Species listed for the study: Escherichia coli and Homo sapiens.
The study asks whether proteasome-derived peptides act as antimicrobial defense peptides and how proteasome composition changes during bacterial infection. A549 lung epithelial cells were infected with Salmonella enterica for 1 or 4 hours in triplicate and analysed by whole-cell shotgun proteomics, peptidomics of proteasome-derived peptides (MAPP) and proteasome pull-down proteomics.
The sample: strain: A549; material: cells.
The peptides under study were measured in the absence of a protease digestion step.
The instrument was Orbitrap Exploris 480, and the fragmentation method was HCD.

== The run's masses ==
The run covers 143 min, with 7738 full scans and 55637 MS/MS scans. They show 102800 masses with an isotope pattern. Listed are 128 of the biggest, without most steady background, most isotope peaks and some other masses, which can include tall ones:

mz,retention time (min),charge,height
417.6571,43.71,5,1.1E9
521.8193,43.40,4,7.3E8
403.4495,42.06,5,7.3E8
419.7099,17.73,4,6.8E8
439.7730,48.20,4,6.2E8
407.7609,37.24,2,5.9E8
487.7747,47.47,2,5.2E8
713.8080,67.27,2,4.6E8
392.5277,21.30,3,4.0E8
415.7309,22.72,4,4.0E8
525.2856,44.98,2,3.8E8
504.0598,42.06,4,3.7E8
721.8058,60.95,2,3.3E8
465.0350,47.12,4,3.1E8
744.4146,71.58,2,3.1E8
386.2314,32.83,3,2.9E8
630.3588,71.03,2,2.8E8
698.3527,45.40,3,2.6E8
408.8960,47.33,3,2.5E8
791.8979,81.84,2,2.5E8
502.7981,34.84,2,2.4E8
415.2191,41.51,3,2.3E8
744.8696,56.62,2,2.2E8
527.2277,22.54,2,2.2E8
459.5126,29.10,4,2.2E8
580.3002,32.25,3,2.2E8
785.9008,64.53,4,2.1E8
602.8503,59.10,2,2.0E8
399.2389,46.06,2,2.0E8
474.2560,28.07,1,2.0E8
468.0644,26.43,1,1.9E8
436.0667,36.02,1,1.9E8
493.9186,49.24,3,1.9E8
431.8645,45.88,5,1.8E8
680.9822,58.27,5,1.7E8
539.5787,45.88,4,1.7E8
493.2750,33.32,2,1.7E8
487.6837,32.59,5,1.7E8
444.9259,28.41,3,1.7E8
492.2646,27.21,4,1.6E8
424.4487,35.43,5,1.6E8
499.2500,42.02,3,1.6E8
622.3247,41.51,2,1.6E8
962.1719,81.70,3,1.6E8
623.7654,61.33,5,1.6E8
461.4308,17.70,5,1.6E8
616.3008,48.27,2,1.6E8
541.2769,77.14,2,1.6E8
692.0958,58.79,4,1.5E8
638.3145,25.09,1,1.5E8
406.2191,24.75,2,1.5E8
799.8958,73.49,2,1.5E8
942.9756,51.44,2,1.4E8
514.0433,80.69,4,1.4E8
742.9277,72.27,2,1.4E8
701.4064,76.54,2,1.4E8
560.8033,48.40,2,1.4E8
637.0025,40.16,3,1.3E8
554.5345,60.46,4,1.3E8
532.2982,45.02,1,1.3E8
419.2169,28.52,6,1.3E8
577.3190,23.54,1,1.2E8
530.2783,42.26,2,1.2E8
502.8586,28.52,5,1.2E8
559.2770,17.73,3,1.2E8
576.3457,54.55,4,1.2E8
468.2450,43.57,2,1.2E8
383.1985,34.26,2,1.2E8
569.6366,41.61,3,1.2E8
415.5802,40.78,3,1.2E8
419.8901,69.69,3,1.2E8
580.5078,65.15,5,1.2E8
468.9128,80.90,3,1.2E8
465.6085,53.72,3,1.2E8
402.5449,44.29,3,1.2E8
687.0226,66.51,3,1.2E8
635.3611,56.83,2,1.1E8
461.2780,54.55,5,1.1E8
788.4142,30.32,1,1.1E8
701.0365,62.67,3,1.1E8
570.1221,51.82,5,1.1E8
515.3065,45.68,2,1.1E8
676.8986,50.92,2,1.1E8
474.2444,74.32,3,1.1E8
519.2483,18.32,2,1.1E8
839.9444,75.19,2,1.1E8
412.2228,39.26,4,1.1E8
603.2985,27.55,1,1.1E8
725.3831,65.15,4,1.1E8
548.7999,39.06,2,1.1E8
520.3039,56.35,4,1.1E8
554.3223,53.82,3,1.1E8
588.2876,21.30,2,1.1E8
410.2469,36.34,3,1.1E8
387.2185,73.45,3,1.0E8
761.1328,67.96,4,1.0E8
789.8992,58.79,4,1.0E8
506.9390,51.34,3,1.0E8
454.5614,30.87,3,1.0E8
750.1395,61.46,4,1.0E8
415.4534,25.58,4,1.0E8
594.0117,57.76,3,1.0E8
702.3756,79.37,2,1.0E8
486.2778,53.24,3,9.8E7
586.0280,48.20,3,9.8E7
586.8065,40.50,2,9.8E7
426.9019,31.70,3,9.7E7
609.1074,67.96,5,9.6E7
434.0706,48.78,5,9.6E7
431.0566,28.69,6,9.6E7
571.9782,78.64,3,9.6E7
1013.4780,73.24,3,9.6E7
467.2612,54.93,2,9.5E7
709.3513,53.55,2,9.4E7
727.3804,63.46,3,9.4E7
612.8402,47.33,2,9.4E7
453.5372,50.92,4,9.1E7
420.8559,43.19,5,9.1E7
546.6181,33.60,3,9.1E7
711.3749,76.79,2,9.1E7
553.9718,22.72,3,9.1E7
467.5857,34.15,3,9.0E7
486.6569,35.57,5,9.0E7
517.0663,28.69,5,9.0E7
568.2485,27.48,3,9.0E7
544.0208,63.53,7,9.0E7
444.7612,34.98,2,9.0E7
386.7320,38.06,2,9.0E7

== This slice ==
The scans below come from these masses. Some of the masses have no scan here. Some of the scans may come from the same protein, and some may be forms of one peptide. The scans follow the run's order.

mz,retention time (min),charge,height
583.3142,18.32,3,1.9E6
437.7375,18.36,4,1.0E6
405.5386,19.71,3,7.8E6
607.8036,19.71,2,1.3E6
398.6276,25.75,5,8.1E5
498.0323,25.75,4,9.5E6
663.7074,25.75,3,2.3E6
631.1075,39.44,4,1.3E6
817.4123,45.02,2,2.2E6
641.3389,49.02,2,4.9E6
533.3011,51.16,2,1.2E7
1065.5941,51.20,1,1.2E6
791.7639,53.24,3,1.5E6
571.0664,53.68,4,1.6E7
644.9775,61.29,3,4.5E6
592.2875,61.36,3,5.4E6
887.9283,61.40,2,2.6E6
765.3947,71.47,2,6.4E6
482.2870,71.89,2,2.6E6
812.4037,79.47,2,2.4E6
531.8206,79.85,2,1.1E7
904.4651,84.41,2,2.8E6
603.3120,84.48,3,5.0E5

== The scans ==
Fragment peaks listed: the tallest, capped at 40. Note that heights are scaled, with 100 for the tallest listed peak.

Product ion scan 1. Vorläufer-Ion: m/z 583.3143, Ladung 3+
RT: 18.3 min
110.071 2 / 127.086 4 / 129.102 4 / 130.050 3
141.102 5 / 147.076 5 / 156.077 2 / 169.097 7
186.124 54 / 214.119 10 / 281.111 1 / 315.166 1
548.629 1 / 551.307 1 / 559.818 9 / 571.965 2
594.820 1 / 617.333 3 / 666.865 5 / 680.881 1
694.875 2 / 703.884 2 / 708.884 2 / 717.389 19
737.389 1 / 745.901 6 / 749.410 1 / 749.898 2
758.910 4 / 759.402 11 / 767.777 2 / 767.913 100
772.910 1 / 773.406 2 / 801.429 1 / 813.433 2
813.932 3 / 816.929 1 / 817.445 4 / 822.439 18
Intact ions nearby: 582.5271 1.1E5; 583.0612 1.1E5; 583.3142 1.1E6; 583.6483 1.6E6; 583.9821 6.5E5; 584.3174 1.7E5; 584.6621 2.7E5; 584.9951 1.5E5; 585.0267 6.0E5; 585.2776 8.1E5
Proposed sequence: NVTTVDTKRRTETVQ (confidence 98%)
Ion assignments: 767.91 y13++ | 186.12 a2 | 717.39 y12++ | 759.40 y13-NH3++ | 214.12 b2 | 559.82 y9++ | 666.87 y11++ | 147.08 y1 | 758.91 y13-H2O++ | 817.45 y14++ | 617.33 y10++ | 130.05 y1-NH3 | 801.43 b14++ | 315.17 b3 | 551.31 y9-NH3++

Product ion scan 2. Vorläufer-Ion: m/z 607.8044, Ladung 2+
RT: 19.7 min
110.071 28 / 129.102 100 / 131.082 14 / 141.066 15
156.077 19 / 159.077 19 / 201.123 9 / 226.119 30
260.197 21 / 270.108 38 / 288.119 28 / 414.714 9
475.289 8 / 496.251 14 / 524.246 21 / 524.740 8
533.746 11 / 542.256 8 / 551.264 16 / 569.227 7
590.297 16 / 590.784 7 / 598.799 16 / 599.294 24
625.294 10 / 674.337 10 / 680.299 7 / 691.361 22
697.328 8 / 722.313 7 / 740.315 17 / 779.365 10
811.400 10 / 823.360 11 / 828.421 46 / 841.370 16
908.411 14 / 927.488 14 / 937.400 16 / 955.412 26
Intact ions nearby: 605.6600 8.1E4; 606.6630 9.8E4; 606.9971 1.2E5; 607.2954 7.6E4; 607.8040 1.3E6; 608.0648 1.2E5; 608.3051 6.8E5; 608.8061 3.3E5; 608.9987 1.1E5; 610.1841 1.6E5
Proposed sequence: GTEVHTDTNKI (confidence 99%)
Ion assignments: 828.42 y7 | 270.11 b3-H2O | 110.07 H immonium | 288.12 b3 | 955.41 b9 | 599.29 p-NH3++ | 691.36 y6 | 260.20 y2 | 524.25 b5 | 159.08 b2 | 740.32 b7 | 937.40 b9-H2O | 841.37 b8 | 598.80 p-H2O++ | 141.07 b2-H2O | 927.49 y8 | 496.25 a5 | 131.08 a2 | 533.75 b10-NH3++ | 823.36 b8-H2O | 674.34 y6-NH3 | 811.40 y7-NH3 | 625.29 b6 | 414.71 y7++ | 542.26 b10++ | 475.29 y4 | 722.31 b7-H2O

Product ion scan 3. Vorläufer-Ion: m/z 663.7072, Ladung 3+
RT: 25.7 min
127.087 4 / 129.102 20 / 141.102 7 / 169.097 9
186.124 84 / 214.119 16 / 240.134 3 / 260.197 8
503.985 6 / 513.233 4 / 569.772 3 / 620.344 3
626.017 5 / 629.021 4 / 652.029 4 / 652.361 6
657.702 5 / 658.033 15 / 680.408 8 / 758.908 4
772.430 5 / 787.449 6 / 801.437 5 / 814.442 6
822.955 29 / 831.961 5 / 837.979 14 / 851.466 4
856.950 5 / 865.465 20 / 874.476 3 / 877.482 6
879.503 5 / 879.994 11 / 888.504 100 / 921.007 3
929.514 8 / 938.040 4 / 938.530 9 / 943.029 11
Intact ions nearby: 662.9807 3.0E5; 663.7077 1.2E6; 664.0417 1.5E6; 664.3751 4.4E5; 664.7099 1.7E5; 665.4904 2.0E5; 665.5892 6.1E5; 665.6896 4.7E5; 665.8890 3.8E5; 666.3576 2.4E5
Compared with scan 1, the neutral mass is about 241.18 Da heavier. The peaks in common include scan 1's b2 and b14++. Moved by the same mass, divided by the ion's charge: that scan's y9++ to 680.41 (y11++ here), y11++ to 787.45 (y13++ here), y12++ to 837.98 (y14++ here), y13++ to 888.50 (y15++ here), y14++ to 938.04 (y16++ here).
Proposed sequence: NVTTVDTKRRTETVQKL (confidence 99%)
Ion assignments: 888.50 y15++ | 186.12 a2 | 865.47 b15++ | 214.12 b2 | 658.03 p-NH3+++ | 837.98 y14++ | 879.99 y15-NH3++ | 260.20 y2 | 929.51 b16++ | 680.41 y11++ | 787.45 y13++ | 657.70 p-H2O+++ | 879.50 y15-H2O++ | 856.95 b15-NH3++ | 801.44 b14++ | 938.04 y16++ | 921.01 b16-NH3++

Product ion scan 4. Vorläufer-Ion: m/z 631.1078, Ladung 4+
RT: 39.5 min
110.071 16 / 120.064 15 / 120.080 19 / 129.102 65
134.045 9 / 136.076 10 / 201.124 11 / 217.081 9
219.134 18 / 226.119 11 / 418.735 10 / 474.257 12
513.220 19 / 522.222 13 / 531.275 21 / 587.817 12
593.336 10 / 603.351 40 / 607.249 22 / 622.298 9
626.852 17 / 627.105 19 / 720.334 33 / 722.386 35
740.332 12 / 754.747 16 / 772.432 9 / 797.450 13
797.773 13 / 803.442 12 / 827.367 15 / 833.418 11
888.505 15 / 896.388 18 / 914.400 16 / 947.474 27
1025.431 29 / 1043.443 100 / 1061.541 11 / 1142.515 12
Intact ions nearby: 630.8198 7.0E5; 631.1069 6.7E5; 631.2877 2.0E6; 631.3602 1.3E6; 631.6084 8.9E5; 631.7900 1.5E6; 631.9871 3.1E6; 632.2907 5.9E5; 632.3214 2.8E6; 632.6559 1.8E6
Proposed sequence: KGVTFNVTTVDTKRRTETVQKL (confidence 60%); other (confidence 40%)
Ion assignments: 120.08 F immonium | 627.11 p-NH3++++ M+1 | 626.85 p-NH3++++ | 754.75 b20+++ | 888.51 y15++ | 797.45 b21+++
Apparently also in the isolation window: KHLVDEPQNLIKQNCD, charge 3, m/z 631.99; its peaks: 134.05 y1 | 607.25 y5 | 720.33 y6 | 722.39 b6 | 833.42 y7 | 1061.54 b9

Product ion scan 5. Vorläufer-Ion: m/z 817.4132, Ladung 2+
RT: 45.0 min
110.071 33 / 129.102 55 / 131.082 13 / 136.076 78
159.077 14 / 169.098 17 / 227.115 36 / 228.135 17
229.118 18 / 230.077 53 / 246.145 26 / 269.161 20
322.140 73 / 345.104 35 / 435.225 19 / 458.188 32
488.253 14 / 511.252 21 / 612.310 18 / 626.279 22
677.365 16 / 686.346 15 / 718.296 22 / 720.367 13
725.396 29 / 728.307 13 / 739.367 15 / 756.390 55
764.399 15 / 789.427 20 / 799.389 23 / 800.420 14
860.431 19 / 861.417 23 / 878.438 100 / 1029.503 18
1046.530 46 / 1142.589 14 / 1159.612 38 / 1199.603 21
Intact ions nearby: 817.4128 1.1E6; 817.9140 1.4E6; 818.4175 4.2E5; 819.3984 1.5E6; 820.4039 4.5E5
Proposed sequence: SAYIKNSNPALNDNL (confidence 99%)
Ion assignments: 878.44 b8 | 136.08 Y immonium | 322.14 b3 | 756.39 y7 | 230.08 int(ND) | 1046.53 b10 | 1159.61 b11 | 458.19 y4-NH3 | 246.15 y2 | 861.42 b8-NH3 | 511.25 int(PALND) | 1199.60 y11 | 435.23 b4 | 860.43 b8-H2O | 1029.50 b10-NH3 | 229.12 y2-NH3 | 169.10 int(PA) | 228.14 y2-H2O | 677.37 b6 | 764.40 b7 | 739.37 y7-NH3 | 1142.59 b11-NH3 | 488.25 b9++ | 159.08 b2 | 131.08 a2

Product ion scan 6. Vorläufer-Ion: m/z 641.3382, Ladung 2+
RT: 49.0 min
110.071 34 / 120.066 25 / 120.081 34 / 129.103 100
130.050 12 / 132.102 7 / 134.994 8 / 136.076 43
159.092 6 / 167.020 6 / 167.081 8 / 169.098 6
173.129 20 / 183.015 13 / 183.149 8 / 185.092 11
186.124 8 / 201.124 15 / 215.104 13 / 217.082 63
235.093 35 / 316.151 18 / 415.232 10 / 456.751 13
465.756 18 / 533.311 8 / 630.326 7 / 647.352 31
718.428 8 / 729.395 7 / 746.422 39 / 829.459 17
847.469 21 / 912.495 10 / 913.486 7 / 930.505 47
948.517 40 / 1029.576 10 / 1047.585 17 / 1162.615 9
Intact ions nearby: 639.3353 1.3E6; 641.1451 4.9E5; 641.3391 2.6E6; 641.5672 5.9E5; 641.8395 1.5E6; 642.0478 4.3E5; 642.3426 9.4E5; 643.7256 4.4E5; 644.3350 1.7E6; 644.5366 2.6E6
Proposed sequence: KGVTFNVTTVDT (confidence 99%)
Ion assignments: 217.08 y2-H2O | 930.51 b9-H2O | 948.52 b9 | 746.42 b7 | 235.09 y2 | 120.08 F immonium | 647.35 b6 | 120.07 y1 | 847.47 b8 | 173.13 int(VT-CO) | 316.15 y3-H2O | 465.76 b9-H2O++ | 1047.59 b10 | 829.46 b8-H2O | 201.12 int(VT) | 215.10 int(VD) | 1029.58 b10-H2O | 415.23 b8-H2O++ | 1162.62 b11 | 533.31 b5 | 186.12 b2 | 718.43 a7 | 630.33 b6-NH3 | 729.40 b7-NH3 | 169.10 b2-NH3

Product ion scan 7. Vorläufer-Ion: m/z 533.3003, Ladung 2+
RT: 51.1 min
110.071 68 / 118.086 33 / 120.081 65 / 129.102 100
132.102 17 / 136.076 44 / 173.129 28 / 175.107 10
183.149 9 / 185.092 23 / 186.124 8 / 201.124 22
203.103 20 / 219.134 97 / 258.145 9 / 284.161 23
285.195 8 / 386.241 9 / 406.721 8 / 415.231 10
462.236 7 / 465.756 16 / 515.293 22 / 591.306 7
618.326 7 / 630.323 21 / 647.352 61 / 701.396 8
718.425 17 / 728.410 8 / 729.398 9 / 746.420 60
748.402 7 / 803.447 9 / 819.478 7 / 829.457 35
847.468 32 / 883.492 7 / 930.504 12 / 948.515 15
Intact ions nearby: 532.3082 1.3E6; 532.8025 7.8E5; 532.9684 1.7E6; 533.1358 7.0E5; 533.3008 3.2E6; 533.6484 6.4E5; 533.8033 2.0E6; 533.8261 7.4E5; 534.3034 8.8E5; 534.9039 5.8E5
Against scan 6, this peptide measures about 216.08 Da lighter. Shared peaks include that scan's b2, b6, b7, b8 and b9.
Proposed sequence: KGVTFNVTTV (confidence 99%)
Ion assignments: 219.13 y2 | 120.08 F immonium | 647.35 b6 | 746.42 b7 | 829.46 b8-H2O | 118.09 y1 | 847.47 b8 | 185.09 int(TT-H2O) | 201.12 y2-H2O | 515.29 b5-H2O | 630.32 b6-NH3 | 203.10 int(TT) | 718.43 a7 | 465.76 b9-H2O++ | 948.52 b9 | 930.50 b9-H2O | 415.23 b8-H2O++ | 175.11 int(TT-CO) | 258.15 int(GVT) | 729.40 b7-NH3 | 386.24 b4 | 186.12 b2 | 285.20 b3 | 728.41 b7-H2O | 819.48 a8 | 462.24 int(VTFN)

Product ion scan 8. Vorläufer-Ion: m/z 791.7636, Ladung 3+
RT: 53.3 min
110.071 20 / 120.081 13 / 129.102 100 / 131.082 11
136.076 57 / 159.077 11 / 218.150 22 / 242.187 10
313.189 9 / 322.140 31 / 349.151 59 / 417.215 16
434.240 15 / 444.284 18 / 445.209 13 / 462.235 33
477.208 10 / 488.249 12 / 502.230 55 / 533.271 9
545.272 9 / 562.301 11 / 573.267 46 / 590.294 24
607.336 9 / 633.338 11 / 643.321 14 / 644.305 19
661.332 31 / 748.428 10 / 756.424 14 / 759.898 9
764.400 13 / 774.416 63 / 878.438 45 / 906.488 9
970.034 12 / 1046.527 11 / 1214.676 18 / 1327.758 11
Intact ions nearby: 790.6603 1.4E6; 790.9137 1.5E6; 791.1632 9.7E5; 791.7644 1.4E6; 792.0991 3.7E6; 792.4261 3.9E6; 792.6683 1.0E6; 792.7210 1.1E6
Compared with scan 5, this peptide measures about 739.46 Da heavier. The peaks in common include that scan's b2, b3, b7, b8, b9++ and b10.
Proposed sequence: SAYIKNSNPALNDNLEKGLLKA (confidence 90%)
Ion assignments: 136.08 Y immonium | 878.44 b8 | 322.14 b3 | 218.15 y2 | 1214.68 y11 | 417.22 b4-H2O | 764.40 b7 | 488.25 b9++ | 970.03 y18++ | 1046.53 b10 | 131.08 a2 | 159.08 b2 | 1327.76 y12 | 748.43 y14++

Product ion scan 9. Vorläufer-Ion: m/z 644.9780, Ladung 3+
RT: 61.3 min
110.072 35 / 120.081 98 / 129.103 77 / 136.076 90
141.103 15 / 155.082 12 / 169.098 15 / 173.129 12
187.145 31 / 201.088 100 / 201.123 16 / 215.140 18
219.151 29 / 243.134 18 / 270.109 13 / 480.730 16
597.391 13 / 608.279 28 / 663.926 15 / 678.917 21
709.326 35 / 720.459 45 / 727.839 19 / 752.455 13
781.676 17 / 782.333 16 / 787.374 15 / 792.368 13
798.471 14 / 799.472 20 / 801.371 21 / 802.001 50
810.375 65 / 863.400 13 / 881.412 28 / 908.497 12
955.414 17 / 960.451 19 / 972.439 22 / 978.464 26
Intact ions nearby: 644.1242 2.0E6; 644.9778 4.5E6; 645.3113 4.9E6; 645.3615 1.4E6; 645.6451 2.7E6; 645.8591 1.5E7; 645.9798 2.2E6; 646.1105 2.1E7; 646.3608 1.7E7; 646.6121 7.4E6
Proposed sequence: GTEVHTDTNKIEEFLEA (confidence 60%); other (confidence 40%)
Ion assignments: 201.09 y2-H2O | 120.08 F immonium | 110.07 H immonium | 801.37 b14++ | 727.84 b13++ | 955.41 b9 | 792.37 b14-H2O++ | 270.11 b3-H2O
Apparently also in the isolation window: VFGPDKKLKLSILYPATTGRNFD, charge 4, m/z 645.86; its peaks: 608.28 y5 | 709.33 y6 | 810.38 y7 | 881.41 y8 | 978.46 y9

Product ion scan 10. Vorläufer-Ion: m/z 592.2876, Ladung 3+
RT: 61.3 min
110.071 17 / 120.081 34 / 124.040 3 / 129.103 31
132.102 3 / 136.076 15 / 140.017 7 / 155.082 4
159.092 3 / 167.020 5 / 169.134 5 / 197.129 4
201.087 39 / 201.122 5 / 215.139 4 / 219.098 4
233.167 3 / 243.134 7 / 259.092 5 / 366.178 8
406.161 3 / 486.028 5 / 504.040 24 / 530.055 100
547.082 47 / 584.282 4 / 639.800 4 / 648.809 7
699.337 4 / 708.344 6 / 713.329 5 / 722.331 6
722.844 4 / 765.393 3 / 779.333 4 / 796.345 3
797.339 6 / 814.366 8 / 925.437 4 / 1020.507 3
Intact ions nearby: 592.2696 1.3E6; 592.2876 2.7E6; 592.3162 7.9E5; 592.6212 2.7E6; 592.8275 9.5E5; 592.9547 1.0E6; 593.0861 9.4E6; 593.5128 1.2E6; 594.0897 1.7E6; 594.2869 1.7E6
Proposed sequence: EVHTDTNKIEEFLEA (confidence 99%)
Ion assignments: 201.09 y2-H2O | 120.08 F immonium | 110.07 H immonium | 366.18 b3 | 648.81 b11++ | 722.33 b12++ | 797.34 b7 | 201.12 a2 | 713.33 b12-H2O++ | 925.44 b8 | 639.80 b11-H2O++ | 219.10 y2 | 779.33 b7-H2O | 584.28 b10++ | 406.16 int(EEF) | 1020.51 b9-H2O

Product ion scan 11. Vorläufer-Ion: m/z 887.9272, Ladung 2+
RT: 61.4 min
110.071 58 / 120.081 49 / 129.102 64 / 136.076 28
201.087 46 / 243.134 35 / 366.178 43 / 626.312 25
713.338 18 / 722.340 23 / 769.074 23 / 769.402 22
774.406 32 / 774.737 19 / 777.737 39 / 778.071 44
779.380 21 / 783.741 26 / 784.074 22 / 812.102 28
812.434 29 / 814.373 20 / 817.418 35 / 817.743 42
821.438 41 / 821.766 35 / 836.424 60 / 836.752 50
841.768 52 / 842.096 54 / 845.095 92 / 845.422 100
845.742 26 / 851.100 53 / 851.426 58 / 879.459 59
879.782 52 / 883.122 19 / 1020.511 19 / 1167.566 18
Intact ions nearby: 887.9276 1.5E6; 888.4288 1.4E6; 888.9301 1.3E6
Proposed sequence: EVHTDTNKIEEFLEA (confidence 60%); other (confidence 40%)
Ion assignments: 110.07 H immonium | 120.08 F immonium | 201.09 y2-H2O | 366.18 b3 | 722.34 b12++ | 1020.51 b9-H2O | 713.34 b12-H2O++ | 1167.57 b10

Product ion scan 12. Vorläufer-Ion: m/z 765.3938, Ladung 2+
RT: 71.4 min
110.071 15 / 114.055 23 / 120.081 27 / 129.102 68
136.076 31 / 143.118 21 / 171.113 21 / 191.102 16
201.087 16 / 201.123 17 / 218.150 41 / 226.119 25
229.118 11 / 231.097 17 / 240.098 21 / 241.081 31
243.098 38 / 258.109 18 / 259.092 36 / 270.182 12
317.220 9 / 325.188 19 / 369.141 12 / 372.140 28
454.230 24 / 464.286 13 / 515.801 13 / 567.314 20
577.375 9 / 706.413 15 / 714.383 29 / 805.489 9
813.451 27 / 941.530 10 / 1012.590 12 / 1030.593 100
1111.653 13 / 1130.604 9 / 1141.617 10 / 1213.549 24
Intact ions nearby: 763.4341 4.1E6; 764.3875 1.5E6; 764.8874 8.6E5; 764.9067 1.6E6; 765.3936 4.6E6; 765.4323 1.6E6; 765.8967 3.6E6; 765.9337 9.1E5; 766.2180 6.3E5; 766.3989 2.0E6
Proposed sequence: (ac)-AEEQPQVELFVKA (confidence 99%)
Ion assignments: 1030.59 y9 | 218.15 y2 | 243.10 b2 | 714.38 int(PQVELF) | 372.14 b3 | 120.08 F immonium | 454.23 int(PQVE) | 114.06 b1 | 567.31 int(PQVEL) | 325.19 int(PQV) | 201.12 y2-NH3 | 706.41 y6 | 515.80 y9++ | 464.29 y4 | 1012.59 y9-H2O | 1141.62 y10-NH3 | 317.22 y3 | 805.49 y7 | 577.38 y5

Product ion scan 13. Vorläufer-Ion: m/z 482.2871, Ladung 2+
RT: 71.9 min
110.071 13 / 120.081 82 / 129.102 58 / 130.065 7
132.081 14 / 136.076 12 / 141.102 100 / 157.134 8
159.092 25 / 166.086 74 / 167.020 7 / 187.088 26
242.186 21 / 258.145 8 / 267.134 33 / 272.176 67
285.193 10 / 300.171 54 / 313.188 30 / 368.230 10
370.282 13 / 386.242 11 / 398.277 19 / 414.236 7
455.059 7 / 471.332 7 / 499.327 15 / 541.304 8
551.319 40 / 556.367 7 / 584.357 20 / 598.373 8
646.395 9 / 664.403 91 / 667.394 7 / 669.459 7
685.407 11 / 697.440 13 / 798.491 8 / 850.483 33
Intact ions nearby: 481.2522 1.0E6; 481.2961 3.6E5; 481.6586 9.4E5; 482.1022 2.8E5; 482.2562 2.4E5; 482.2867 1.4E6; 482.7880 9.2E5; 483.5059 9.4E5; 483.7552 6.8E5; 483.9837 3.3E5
Proposed sequence: LWLKGVTF (confidence 98%)
Ion assignments: 664.40 y6 | 120.08 F immonium | 166.09 y1 | 272.18 a2 | 300.17 b2 | 551.32 y5 | 850.48 y7 | 267.13 y2 | 159.09 W immonium | 242.19 int(LK) | 398.28 int(LKGV) | 697.44 b6 | 386.24 int(KGVT) | 285.19 int(KGV) | 646.40 y6-H2O | 798.49 b7 | 598.37 b5 | 258.15 int(GVT)

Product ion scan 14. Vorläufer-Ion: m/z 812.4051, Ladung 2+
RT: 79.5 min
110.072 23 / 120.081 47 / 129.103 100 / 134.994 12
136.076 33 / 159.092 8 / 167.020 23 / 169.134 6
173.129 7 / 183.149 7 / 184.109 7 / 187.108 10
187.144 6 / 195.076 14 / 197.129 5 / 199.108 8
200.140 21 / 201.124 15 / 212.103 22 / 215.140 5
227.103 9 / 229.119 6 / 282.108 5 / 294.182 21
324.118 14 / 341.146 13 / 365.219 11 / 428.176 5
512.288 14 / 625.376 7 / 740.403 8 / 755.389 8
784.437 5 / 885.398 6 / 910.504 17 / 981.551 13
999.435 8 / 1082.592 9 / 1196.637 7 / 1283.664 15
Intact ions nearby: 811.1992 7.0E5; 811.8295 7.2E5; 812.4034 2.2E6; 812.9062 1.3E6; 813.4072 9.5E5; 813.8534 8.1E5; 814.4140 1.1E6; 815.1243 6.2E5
Proposed sequence: NPESNTAGLDIFAKF (confidence 99%)
Ion assignments: 120.08 F immonium | 212.10 b2 | 294.18 y2 | 200.14 int(AK) | 910.50 y8 | 201.12 int(LD-CO) | 1283.66 y12 | 195.08 b2-NH3 | 512.29 y4 | 324.12 b3-NH3 | 981.55 y9 | 341.15 b3 | 365.22 y3 | 227.10 int(PE) | 1082.59 y10 | 199.11 int(PE-CO) | 999.44 b10 | 755.39 y14++ | 740.40 y6 | 184.11 a2 | 1196.64 y11 | 625.38 y5 | 229.12 int(LD) | 428.18 b4

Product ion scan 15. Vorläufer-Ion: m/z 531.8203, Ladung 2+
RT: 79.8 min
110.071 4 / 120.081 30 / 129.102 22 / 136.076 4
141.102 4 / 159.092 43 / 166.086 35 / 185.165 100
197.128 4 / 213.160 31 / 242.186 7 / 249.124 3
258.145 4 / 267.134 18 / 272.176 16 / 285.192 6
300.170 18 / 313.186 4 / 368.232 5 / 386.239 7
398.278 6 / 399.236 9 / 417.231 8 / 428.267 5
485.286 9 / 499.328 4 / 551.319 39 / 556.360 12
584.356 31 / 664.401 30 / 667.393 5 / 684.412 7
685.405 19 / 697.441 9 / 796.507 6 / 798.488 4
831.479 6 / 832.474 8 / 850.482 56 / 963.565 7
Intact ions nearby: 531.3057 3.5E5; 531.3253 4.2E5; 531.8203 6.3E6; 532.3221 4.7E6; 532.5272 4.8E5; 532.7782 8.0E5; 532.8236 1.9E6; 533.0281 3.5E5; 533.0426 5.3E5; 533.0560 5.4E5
Relative to scan 13, this peptide measures about 99.07 Da heavier. The peaks in common include that scan's y1, y2, y5, y6 and y7. Shifted by that mass: that scan's b2 to 399.24 (b3 here), b5 to 697.44 (b6 here), b6 to 796.51 (b7 here).
Proposed sequence: VLWLKGVTF (confidence 99%)
Ion assignments: 185.17 a2 | 850.48 y7 | 159.09 W immonium | 551.32 y5 | 166.09 y1 | 213.16 b2 | 120.08 F immonium | 664.40 y6 | 267.13 y2 | 300.17 int(LW) | 272.18 int(LW-CO) | 485.29 int(WLKG) | 697.44 b6 | 399.24 b3 | 417.23 y7-NH3++ | 832.47 y7-H2O | 963.57 y8 | 386.24 int(KGVT) | 242.19 int(LK) | 398.28 int(LKGV) | 285.19 int(KGV) | 796.51 b7 | 428.27 int(WLK) | 258.15 int(GVT) | 249.12 y2-H2O

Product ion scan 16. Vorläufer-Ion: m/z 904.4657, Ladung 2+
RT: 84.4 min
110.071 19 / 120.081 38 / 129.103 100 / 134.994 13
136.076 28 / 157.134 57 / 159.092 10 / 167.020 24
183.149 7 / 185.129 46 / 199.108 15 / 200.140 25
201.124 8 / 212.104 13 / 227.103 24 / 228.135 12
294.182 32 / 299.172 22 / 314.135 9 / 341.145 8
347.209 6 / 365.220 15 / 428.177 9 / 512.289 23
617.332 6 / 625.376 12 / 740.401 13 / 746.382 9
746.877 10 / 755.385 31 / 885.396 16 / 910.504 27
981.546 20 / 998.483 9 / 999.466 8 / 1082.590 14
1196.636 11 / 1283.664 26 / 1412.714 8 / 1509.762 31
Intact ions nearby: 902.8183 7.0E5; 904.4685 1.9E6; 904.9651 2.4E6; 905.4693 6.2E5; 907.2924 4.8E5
Against scan 14, the neutral mass is about 184.12 Da heavier. Shared peaks include scan 14's y5, y6, y8, y9, y10, y11, y12 and y14++.
Proposed sequence: ALNPESNTAGLDIFAKF (confidence 99%)
Ion assignments: 157.13 a2 | 185.13 b2 | 120.08 F immonium | 294.18 y2 | 1509.76 y14 | 755.39 y14++ | 910.50 y8 | 1283.66 y12 | 200.14 int(AK) | 227.10 int(PE) | 512.29 y4 | 299.17 b3 | 981.55 y9 | 365.22 y3 | 199.11 int(PE-CO) | 1082.59 y10 | 740.40 y6 | 212.10 int(NP) | 228.14 int(LN) | 625.38 y5 | 1196.64 y11 | 746.88 y14-NH3++ | 314.14 int(PES) | 746.38 y14-H2O++ | 428.18 int(NPES) | 1412.71 y13 | 341.15 int(NPE) | 347.21 y3-H2O

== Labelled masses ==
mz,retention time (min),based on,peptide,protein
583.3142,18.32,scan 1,NVTTVDTKRRTETVQ,CLIC1
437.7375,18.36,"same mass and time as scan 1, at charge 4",NVTTVDTKRRTETVQ,CLIC1
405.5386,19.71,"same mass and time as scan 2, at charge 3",GTEVHTDTNKI,CLIC1
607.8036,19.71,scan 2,GTEVHTDTNKI,CLIC1
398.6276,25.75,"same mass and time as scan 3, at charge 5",NVTTVDTKRRTETVQKL,CLIC1
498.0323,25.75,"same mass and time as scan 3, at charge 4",NVTTVDTKRRTETVQKL,CLIC1
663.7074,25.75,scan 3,NVTTVDTKRRTETVQKL,CLIC1
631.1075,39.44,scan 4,KGVTFNVTTVDTKRRTETVQKL (uncertain),"CLIC1, if the peptide is right"
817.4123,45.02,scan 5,SAYIKNSNPALNDNL,CLIC1
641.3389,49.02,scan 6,KGVTFNVTTVDT,CLIC1
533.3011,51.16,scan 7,KGVTFNVTTV,CLIC1
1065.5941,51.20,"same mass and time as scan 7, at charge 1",KGVTFNVTTV,CLIC1
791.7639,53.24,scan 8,SAYIKNSNPALNDNLEKGLLKA,CLIC1
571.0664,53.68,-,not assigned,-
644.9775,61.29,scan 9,GTEVHTDTNKIEEFLEA (uncertain),"CLIC1, if the peptide is right"
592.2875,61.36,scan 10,EVHTDTNKIEEFLEA,CLIC1
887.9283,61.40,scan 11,EVHTDTNKIEEFLEA (uncertain),"CLIC1, if the peptide is right"
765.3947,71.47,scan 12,(ac)-AEEQPQVELFVKA,CLIC1
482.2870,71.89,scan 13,LWLKGVTF,CLIC1
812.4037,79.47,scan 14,NPESNTAGLDIFAKF,CLIC1
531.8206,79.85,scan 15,VLWLKGVTF,CLIC1
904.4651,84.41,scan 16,ALNPESNTAGLDIFAKF,CLIC1
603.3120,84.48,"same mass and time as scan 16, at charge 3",ALNPESNTAGLDIFAKF,CLIC1

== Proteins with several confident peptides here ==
- Scans 1, 2, 3, 5, 6, 7, 8, 10, 12, 13, 14, 15 and 16: 13 peptides of Chloride intracellular channel protein 1 (CLIC1, O00299). These scans cover residues 2-14, 33-58, 70-86 and 98-136 of its 241 residues. Scans 4, 9 and 11 may belong here too.